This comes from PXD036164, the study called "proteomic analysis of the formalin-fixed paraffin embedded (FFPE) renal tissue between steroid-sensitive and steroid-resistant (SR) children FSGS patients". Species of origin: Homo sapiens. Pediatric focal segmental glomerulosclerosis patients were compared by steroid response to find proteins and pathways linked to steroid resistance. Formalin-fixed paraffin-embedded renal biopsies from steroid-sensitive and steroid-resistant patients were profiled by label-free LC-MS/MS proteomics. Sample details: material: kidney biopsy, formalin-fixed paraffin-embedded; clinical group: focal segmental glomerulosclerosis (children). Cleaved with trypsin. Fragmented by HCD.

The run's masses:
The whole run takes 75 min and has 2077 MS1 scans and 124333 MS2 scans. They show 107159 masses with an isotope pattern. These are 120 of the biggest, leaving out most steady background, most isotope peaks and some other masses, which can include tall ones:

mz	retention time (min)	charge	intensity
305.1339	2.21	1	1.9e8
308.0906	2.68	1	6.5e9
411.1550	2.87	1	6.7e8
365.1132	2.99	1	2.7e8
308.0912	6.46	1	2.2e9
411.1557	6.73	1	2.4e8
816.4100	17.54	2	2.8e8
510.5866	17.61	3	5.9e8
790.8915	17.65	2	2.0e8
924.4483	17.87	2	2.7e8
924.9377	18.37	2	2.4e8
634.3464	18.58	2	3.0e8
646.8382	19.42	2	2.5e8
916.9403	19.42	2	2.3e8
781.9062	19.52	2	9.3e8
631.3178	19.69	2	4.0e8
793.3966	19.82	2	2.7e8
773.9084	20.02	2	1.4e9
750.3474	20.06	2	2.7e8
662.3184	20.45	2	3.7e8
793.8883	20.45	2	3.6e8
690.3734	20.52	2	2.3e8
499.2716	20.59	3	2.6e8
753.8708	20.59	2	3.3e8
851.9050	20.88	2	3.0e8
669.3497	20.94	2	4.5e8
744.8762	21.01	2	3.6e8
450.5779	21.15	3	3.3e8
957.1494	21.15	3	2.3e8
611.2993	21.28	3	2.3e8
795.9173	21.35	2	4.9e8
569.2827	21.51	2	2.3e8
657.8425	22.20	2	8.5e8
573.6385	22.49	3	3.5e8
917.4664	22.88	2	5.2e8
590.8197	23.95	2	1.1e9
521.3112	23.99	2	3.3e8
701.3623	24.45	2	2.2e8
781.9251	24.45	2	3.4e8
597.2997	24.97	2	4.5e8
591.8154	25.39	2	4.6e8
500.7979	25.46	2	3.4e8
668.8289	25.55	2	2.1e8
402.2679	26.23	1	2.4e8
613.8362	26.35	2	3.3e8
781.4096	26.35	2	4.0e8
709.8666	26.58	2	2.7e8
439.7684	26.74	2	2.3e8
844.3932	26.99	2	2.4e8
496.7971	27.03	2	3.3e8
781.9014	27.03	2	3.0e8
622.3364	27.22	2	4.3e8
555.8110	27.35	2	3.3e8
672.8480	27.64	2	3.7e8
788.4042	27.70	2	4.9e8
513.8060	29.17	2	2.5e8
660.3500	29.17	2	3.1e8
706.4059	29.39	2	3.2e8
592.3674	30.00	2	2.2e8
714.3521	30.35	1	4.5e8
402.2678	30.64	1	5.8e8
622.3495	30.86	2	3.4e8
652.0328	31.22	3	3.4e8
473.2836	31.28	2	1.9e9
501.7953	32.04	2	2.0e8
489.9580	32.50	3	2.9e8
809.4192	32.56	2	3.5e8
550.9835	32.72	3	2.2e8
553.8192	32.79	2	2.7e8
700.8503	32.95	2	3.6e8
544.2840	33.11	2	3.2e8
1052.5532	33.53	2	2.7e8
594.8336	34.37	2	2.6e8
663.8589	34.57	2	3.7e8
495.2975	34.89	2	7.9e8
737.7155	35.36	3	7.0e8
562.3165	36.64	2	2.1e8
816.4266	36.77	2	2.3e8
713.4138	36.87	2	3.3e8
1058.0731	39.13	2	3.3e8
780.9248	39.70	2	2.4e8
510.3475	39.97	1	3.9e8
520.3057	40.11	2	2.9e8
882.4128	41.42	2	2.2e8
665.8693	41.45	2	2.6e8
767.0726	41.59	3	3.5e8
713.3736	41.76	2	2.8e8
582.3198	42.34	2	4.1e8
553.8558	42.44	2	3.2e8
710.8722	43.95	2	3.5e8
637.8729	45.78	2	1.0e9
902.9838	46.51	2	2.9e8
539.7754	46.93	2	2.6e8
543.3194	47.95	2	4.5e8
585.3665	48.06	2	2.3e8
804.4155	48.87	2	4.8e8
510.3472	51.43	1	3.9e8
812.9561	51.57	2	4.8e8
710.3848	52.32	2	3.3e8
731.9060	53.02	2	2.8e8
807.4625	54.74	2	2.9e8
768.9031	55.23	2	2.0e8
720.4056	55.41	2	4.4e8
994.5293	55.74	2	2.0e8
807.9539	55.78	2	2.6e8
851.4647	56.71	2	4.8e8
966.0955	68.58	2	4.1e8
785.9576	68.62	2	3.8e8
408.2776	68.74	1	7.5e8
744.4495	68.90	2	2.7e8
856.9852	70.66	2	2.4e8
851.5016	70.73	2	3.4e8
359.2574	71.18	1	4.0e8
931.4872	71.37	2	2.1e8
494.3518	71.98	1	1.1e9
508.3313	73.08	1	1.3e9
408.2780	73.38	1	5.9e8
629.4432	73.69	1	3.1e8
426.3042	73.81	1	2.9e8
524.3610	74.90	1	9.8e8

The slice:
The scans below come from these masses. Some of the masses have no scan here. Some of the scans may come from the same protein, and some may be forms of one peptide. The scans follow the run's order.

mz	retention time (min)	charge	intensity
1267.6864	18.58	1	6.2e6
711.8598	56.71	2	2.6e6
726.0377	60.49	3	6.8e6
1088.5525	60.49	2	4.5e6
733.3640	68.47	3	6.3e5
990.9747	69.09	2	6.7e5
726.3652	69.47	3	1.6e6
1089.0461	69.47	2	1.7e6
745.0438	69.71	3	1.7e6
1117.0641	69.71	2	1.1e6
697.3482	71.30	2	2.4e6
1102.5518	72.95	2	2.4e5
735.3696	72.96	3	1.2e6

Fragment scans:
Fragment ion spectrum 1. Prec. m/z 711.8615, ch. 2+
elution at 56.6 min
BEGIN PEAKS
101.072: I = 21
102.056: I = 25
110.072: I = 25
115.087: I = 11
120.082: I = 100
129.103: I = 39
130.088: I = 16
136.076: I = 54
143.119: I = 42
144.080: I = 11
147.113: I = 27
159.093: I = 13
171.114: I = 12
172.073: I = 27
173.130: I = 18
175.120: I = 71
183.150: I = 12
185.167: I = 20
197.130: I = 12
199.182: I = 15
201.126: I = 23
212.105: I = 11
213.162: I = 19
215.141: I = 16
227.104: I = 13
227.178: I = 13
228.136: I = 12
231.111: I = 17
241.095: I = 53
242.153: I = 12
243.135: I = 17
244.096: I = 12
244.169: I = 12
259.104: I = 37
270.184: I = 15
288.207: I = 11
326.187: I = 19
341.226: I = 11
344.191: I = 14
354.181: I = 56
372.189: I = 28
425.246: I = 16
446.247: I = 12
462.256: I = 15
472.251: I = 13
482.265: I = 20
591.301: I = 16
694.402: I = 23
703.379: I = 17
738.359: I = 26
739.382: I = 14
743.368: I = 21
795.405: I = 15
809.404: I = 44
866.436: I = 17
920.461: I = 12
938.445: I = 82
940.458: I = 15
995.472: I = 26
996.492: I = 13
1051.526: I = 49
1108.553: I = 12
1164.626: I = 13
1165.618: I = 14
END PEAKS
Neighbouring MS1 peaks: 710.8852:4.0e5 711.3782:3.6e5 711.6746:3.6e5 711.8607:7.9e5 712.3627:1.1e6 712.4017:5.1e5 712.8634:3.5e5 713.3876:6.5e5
Shortlist:
  [Carbamidomethyl]-GGSLIEAFETWR | medium
Protein: Dihydropyrimidinase (DPYS, Q14117), if the peptide is right
Annotation: 102.056 is Imm-E | 120.082 is Imm-F | 144.080 is a2 | 159.093 is Imm-W | 172.073 is b2 | 173.130 is SL-CO internal | 175.120 is y1 | 199.182 is LI-CO internal | 201.126 is SL internal | 215.141 is IE-CO internal | 227.178 is LI internal | 231.111 is a3 | 241.095 is b3-H2O | 243.135 is IE internal | 259.104 is b3 | 354.181 is b4-H2O | 372.189 is b4 | 462.256 is y3 | 591.301 is y4 | 738.359 is y5 | 809.404 is y6 | 938.445 is y7 | 1051.526 is y8 | 1164.626 is y9

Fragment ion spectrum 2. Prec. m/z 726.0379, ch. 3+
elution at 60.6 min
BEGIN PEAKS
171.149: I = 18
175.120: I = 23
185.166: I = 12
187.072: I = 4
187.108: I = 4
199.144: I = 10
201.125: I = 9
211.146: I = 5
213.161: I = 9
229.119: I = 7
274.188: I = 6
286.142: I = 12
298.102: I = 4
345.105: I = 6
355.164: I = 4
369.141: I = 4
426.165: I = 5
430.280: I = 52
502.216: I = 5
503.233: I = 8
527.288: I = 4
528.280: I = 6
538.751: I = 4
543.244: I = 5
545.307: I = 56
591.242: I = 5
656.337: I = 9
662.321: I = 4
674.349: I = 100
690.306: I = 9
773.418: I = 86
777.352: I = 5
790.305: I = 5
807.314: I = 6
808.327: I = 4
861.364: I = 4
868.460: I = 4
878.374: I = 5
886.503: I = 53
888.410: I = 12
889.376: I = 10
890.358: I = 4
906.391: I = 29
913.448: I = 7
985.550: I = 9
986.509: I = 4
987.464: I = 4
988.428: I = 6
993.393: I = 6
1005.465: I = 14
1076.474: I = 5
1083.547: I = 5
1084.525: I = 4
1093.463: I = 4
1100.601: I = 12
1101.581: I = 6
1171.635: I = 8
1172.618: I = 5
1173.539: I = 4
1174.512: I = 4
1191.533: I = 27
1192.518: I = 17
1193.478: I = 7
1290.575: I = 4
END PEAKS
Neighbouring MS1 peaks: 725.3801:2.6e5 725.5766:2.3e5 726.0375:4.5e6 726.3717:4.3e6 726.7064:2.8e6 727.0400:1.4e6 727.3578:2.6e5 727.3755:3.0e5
Shortlist:
  VVNDDFSEVADVLVEDGVVR | high
Protein: Dihydropyrimidinase (DPYS, Q14117)
Annotation: 171.149 is a2 | 175.120 is y1 | 185.166 is VL-CO internal | 187.072 is AD internal | 199.144 is b2 | 201.125 is EV-CO internal | 213.161 is VL internal | 229.119 is EV internal | 274.188 is y2 | 286.142 is VAD internal | 345.105 is NDD internal | 430.280 is y4 | 527.288 is y5-H2O | 528.280 is y5-NH3 | 543.244 is b5 | 545.307 is y5 | 656.337 is y6-H2O | 662.321 is a6 | 674.349 is y6 | 690.306 is b6 | 773.418 is y7 | 777.352 is b7 | 886.503 is y8 | 906.391 is b8 | 988.428 is b9-NH3 | 1005.465 is b9 | 1076.474 is b10 | 1100.601 is y10 | 1171.635 is y11 | 1174.512 is b11-NH3 | 1191.533 is b11 | 1290.575 is b12

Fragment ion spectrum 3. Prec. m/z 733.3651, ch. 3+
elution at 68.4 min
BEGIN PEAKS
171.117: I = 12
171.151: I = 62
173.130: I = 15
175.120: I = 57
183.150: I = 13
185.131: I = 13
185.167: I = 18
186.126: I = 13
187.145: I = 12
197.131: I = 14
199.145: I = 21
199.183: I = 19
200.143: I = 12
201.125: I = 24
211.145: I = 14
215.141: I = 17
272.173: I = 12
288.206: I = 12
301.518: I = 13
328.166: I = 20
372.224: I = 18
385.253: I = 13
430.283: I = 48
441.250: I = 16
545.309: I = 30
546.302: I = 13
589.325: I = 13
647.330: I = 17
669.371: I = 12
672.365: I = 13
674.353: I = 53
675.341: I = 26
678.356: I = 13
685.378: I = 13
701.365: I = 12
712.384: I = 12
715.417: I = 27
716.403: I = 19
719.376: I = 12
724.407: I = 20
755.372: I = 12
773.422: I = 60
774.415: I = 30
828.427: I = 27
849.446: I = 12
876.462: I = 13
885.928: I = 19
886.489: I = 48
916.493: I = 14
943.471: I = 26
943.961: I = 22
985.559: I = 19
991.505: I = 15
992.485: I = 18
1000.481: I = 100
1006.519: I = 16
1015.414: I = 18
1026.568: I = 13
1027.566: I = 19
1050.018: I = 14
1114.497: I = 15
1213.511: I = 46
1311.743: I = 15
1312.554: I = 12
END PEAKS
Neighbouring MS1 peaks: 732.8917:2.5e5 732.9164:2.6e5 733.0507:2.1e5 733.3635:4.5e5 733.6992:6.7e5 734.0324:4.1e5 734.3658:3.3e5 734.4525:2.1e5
Relative to scan 2, the neutral mass is about 21.98 Da heavier. Recurring here: scan 2's b2, y1, y4, y5, y6, y7 and y8. Moved by the same mass: that scan's b11 to 1213.511, b12 to 1312.554.
Shortlist:
  VVNDDFSEVADVLVEDGVVR with a sodium ion in place of a proton (+21.982 Da) (unlocalised) | fairly high
Protein: Dihydropyrimidinase (DPYS, Q14117)
Annotation: 171.151 is a2 | 175.120 is y1 | 199.145 is b2 | 430.283 is y4 | 545.309 is y5 | 674.353 is y6 | 773.422 is y7 | 828.427 is y15^2+ | 885.928 is y16^2+ | 886.489 is y8 | 985.559 is y9 | 1000.481 is y18^2+ | 1050.018 is y19^2+ | 1213.511 is b11 | 1312.554 is b12

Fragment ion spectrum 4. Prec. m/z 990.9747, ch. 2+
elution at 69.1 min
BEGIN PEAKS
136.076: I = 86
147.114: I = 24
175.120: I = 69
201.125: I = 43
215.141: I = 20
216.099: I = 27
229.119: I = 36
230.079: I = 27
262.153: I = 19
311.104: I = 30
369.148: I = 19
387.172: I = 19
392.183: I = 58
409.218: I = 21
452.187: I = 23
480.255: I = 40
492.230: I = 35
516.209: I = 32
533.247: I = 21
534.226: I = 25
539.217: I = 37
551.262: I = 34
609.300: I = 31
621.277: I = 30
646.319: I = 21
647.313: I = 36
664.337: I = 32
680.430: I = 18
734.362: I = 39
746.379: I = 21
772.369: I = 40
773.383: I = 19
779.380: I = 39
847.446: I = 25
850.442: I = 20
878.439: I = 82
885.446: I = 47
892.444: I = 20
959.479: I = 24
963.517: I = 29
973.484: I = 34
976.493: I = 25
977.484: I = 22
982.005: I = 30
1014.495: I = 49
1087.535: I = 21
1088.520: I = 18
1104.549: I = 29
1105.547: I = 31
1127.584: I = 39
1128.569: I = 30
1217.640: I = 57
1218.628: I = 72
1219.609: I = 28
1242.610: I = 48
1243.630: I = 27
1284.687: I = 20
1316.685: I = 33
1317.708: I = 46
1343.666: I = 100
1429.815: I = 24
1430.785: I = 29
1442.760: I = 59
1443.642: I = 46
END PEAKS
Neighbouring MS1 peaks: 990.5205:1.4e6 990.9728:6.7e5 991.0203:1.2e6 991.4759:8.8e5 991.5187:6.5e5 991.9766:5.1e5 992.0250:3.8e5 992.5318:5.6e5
Shortlist:
  DLYM[Oxidation]VTDLELYEAFSR | high
Protein: Dihydropyrimidinase (DPYS, Q14117)
Annotation: 136.076 is Imm-Y | 175.120 is y1 | 201.125 is a2 | 229.119 is b2 | 262.153 is y2 | 392.183 is b3 | 409.218 is y3 | 480.255 is y4 | 539.217 is b4 | 609.300 is y5 | 772.369 is y6 | 885.446 is y7 | 1014.495 is y8 | 1127.584 is y9 | 1242.610 is y10 | 1343.666 is y11

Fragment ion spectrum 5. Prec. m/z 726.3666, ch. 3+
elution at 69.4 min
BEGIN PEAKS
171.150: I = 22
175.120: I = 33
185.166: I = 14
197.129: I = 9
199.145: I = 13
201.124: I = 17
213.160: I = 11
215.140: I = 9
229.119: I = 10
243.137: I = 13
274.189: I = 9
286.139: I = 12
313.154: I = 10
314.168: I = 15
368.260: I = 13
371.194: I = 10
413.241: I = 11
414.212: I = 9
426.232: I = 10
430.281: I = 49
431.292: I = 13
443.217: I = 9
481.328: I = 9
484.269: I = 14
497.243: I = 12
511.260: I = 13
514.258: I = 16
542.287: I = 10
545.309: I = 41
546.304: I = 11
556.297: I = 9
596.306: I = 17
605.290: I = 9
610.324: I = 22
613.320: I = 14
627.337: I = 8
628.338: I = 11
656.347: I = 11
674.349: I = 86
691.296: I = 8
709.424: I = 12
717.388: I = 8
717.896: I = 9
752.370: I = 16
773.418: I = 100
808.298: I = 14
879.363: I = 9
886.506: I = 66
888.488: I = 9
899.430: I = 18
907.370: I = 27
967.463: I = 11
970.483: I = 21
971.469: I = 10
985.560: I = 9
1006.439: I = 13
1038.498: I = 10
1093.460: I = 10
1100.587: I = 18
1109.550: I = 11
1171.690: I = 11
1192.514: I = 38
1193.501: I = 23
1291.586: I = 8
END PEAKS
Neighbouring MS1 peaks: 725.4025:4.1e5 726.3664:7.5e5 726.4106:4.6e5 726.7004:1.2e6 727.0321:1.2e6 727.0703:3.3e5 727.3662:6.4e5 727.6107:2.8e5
Against scan 2, this peptide measures about 0.99 Da heavier. The peaks in common include that scan's y1, y2, y4, y5, y6, y7, y8 and y10. Shifted by that mass: that scan's b6 to 691.296, b8 to 907.370, b9 to 1006.439, b11 to 1192.514, b12 to 1291.586.
Shortlist:
  VVN[Deamidated]DDFSEVADVLVEDGVVR | fairly high
Protein: Dihydropyrimidinase (DPYS, Q14117)
Annotation: 171.150 is a2 | 175.120 is y1 | 185.166 is VL-CO internal | 199.145 is b2 | 201.124 is EV-CO internal | 213.160 is VL internal | 229.119 is EV internal | 274.189 is y2 | 286.139 is VAD internal | 314.168 is b3 | 371.194 is DGVV internal | 430.281 is y4 | 542.287 is y10-NH3^2+ | 545.309 is y5 | 627.337 is y12-NH3^2+ | 656.347 is y6-H2O | 674.349 is y6 | 691.296 is b6 | 773.418 is y7 | 886.506 is y8 | 907.370 is b8 | 985.560 is y9 | 1006.439 is b9 | 1100.587 is y10 | 1192.514 is b11 | 1291.586 is b12

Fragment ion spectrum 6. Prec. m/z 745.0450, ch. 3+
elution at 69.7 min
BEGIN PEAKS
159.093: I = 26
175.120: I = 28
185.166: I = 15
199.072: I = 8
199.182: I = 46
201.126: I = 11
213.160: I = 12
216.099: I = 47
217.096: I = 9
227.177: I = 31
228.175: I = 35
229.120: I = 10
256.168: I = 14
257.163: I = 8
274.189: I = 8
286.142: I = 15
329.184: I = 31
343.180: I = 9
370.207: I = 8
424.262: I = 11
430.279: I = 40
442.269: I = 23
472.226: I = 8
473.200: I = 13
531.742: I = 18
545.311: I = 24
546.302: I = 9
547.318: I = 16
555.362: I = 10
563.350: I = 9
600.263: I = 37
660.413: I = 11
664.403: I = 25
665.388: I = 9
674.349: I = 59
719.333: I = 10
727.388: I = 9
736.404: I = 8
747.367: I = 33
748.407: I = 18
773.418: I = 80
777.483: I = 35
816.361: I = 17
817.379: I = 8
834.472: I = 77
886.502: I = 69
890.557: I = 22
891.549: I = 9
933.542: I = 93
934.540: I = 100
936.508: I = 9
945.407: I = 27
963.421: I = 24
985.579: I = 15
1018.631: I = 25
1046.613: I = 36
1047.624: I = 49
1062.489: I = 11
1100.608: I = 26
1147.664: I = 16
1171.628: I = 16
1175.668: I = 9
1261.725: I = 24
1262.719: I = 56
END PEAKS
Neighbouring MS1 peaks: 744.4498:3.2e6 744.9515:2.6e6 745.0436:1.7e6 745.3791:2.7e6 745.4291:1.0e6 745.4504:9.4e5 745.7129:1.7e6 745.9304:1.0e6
Compared with scan 2, the neutral mass is about 57.02 Da heavier. Recurring here: that scan's y2, y4, y5, y6, y7, y8, y10 and y11. Shifted by that mass: scan 2's b2 to 256.168, b5 to 600.263, b8 to 963.421, b9 to 1062.489.
Shortlist:
  [Carbamidomethyl]-VVNDDFSEVADVLVEDGVVR | low
Protein: Dihydropyrimidinase (DPYS, Q14117), if the peptide is right
Annotation: 175.120 is y1 | 228.175 is a2 | 256.168 is b2 | 257.163 is y2-NH3 | 274.189 is y2 | 286.142 is VAD internal | 370.207 is b3 | 430.279 is y4 | 545.311 is y5 | 600.263 is b5 | 674.349 is y6 | 773.418 is y7 | 816.361 is b7-H2O | 886.502 is y8 | 945.407 is b8-H2O | 963.421 is b8 | 985.579 is y9 | 1062.489 is b9 | 1100.608 is y10 | 1171.628 is y11

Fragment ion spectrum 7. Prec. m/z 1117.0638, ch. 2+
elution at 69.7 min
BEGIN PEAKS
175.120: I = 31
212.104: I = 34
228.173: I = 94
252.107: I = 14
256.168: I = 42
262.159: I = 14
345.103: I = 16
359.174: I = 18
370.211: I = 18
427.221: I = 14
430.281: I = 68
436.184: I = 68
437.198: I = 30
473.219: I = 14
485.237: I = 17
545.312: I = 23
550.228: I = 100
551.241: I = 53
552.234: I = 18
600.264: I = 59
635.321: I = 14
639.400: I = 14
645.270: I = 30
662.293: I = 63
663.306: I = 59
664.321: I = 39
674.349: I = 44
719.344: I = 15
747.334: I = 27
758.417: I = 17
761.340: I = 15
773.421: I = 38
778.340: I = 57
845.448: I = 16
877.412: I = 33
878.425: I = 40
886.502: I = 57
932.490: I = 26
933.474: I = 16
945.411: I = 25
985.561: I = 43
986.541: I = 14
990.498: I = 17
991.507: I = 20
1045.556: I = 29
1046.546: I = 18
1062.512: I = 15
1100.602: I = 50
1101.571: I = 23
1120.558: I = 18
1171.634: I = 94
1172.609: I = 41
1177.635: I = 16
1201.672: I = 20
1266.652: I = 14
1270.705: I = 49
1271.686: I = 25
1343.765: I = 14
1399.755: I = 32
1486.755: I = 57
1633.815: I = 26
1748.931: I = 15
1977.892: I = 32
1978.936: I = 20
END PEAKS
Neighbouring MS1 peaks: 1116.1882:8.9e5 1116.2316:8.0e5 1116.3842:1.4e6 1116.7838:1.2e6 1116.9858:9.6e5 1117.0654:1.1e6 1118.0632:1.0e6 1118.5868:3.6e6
Against scan 2, the neutral mass is about 57.02 Da heavier. Shared peaks include scan 2's y1, y4, y5, y6, y7, y8, y10 and y11. Moved by the same mass: that scan's b2 to 256.168, b5 to 600.264, b6 to 747.334.
Shortlist:
  [Carbamidomethyl]-VVNDDFSEVADVLVEDGVVR | medium
Protein: Dihydropyrimidinase (DPYS, Q14117), if the peptide is right
Annotation: 175.120 is y1 | 228.173 is a2 | 256.168 is b2 | 345.103 is NDD internal | 370.211 is b3 | 430.281 is y4 | 485.237 is b4 | 545.312 is y5 | 600.264 is b5 | 674.349 is y6 | 719.344 is a6 | 747.334 is b6 | 773.421 is y7 | 886.502 is y8 | 945.411 is b8-H2O | 985.561 is y9 | 1100.602 is y10 | 1171.634 is y11 | 1270.705 is y12 | 1399.755 is y13

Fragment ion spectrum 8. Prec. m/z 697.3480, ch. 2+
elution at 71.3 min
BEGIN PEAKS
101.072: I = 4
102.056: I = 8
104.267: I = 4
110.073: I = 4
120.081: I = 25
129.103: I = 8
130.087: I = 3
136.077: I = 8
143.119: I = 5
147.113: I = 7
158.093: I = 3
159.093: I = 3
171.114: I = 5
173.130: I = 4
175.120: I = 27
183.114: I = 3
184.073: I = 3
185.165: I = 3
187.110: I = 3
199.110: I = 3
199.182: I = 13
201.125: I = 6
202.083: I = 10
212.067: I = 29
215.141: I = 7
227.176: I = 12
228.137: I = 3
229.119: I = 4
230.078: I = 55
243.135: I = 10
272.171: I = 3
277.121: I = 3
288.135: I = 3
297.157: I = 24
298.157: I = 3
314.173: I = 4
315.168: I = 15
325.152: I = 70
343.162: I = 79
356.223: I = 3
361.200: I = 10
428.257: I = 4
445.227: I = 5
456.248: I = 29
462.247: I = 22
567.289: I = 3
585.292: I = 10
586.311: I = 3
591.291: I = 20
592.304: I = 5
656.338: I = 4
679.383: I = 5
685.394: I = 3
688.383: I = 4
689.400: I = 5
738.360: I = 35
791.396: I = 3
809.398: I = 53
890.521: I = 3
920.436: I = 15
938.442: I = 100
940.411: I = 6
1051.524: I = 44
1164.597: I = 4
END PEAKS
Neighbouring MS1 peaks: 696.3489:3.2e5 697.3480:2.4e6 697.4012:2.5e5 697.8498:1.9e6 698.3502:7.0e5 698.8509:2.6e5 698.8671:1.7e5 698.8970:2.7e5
Shortlist:
  [Formyl]-GGSLIEAFETWR | fairly high
Protein: Dihydropyrimidinase (DPYS, Q14117)
Annotation: 102.056 is Imm-E | 120.081 is Imm-F | 158.093 is y1-NH3 | 159.093 is Imm-W | 173.130 is SL-CO internal | 175.120 is y1 | 183.114 is SL-H2O internal | 199.182 is LI-CO internal | 201.125 is SL internal | 202.083 is a3 | 212.067 is b3-H2O | 215.141 is IE-CO internal | 227.176 is LI internal | 230.078 is b3 | 243.135 is IE internal | 277.121 is FE internal | 288.135 is TW internal | 314.173 is IEA internal | 315.168 is a4 | 325.152 is b4-H2O | 343.162 is b4 | 361.200 is y2 | 456.248 is b5 | 462.247 is y3 | 585.292 is b6 | 591.291 is y4 | 738.360 is y5 | 809.398 is y6 | 920.436 is y7-H2O | 938.442 is y7 | 1051.524 is y8

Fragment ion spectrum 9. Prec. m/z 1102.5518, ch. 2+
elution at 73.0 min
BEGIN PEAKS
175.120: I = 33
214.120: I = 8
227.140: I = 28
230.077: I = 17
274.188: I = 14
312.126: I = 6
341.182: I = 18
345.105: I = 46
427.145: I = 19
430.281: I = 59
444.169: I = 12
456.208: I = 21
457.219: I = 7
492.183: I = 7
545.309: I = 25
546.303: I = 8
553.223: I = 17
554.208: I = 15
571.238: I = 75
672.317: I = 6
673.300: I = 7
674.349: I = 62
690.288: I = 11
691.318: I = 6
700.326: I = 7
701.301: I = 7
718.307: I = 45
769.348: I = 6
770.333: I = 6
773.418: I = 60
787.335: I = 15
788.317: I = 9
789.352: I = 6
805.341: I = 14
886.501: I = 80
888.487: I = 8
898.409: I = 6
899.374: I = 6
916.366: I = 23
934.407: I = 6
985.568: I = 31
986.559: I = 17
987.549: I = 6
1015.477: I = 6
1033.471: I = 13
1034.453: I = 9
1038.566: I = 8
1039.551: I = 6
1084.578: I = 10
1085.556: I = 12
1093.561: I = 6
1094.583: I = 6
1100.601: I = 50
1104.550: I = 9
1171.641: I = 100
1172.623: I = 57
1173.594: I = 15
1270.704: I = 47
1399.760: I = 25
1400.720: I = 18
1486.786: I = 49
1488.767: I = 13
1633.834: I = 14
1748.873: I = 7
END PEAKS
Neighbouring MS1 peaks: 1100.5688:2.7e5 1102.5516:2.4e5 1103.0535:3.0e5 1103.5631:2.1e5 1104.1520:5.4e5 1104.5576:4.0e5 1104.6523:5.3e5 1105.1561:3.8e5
Compared with scan 2, the neutral mass is about 28.00 Da heavier. The peaks in common include that scan's y2, y4, y5, y6, y7, y8, y10 and y11. Moved by the same mass: scan 2's b2 to 227.140, b5 to 571.238, b6 to 718.307, b7 to 805.341.
Shortlist:
  [Formyl]-VVNDDFSEVADVLVEDGVVR | medium
Protein: Dihydropyrimidinase (DPYS, Q14117), if the peptide is right
Annotation: 175.120 is y1 | 214.120 is VN internal | 227.140 is b2 | 230.077 is ND internal | 274.188 is y2 | 341.182 is b3 | 345.105 is NDD internal | 430.281 is y4 | 456.208 is b4 | 545.309 is y5 | 553.223 is b5-H2O | 554.208 is b5-NH3 | 571.238 is b5 | 674.349 is y6 | 718.307 is b6 | 773.418 is y7 | 787.335 is b7-H2O | 788.317 is b7-NH3 | 805.341 is b7 | 886.501 is y8 | 916.366 is b8-H2O | 985.568 is y9 | 1100.601 is y10 | 1171.641 is y11 | 1270.704 is y12 | 1399.760 is y13 | 1486.786 is y14 | 1633.834 is y15 | 1748.873 is y16

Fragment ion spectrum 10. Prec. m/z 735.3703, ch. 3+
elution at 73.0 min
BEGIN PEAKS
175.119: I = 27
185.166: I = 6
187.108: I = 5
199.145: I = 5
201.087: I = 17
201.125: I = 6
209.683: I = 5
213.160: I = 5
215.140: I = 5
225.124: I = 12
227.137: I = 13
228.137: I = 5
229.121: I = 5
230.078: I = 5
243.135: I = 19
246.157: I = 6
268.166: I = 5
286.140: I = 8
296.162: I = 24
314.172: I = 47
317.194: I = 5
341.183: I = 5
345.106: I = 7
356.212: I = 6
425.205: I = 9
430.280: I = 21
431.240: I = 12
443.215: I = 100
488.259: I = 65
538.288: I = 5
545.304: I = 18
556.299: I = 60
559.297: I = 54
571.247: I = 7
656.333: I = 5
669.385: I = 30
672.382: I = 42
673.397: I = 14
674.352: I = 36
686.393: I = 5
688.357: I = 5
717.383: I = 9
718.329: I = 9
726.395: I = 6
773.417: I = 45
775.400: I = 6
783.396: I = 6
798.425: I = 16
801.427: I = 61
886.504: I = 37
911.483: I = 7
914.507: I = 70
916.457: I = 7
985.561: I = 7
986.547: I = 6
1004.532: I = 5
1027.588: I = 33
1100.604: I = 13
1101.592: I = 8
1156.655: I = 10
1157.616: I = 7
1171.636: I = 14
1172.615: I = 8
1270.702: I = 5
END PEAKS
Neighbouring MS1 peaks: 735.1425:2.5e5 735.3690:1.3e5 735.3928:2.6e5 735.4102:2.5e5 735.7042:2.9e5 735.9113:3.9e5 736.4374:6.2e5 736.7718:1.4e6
Against scan 2, this peptide measures about 28.00 Da heavier. The peaks in common include that scan's y1, y4, y5, y6, y7, y8, y10 and y11. Moved by the same mass: scan 2's b2 to 227.137.
Shortlist:
  [Formyl]-VVNDDFSEVADVLVEDGVVR | fairly high
Protein: Dihydropyrimidinase (DPYS, Q14117)
Annotation: 175.119 is y1 | 199.145 is a2 | 227.137 is b2 | 286.140 is VAD internal | 341.183 is b3 | 345.106 is NDD internal | 430.280 is y4 | 545.304 is y5 | 656.333 is y6-H2O | 674.352 is y6 | 773.417 is y7 | 886.504 is y8 | 985.561 is y9 | 1100.604 is y10 | 1171.636 is y11 | 1270.702 is y12

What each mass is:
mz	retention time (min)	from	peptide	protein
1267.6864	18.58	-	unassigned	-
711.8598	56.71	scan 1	[Carbamidomethyl]-GGSLIEAFETWR (uncertain)	DPYS, if the peptide is right
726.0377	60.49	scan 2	VVNDDFSEVADVLVEDGVVR	DPYS
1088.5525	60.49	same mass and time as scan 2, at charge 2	VVNDDFSEVADVLVEDGVVR	DPYS
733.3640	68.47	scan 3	VVNDDFSEVADVLVEDGVVR plus a sodium ion in place of a proton (+21.982 Da), site not determined	DPYS
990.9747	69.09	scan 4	DLYM[Oxidation]VTDLELYEAFSR	DPYS
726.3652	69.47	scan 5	VVN[Deamidated]DDFSEVADVLVEDGVVR	DPYS
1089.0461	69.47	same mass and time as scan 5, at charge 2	VVN[Deamidated]DDFSEVADVLVEDGVVR	DPYS
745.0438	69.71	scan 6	[Carbamidomethyl]-VVNDDFSEVADVLVEDGVVR (uncertain)	DPYS, if the peptide is right
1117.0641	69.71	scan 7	[Carbamidomethyl]-VVNDDFSEVADVLVEDGVVR (uncertain)	DPYS, if the peptide is right
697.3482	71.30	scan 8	[Formyl]-GGSLIEAFETWR	DPYS
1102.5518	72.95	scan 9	[Formyl]-VVNDDFSEVADVLVEDGVVR (uncertain)	DPYS, if the peptide is right
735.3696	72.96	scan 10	[Formyl]-VVNDDFSEVADVLVEDGVVR	DPYS

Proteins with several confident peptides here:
- Scans 2, 3, 4, 5, 8 and 10: 3 peptides of Dihydropyrimidinase (DPYS, Q14117). These scans cover residues 14-33, 107-118 and 166-181 of its 519 residues. Scans 1, 6, 7 and 9 may belong here too.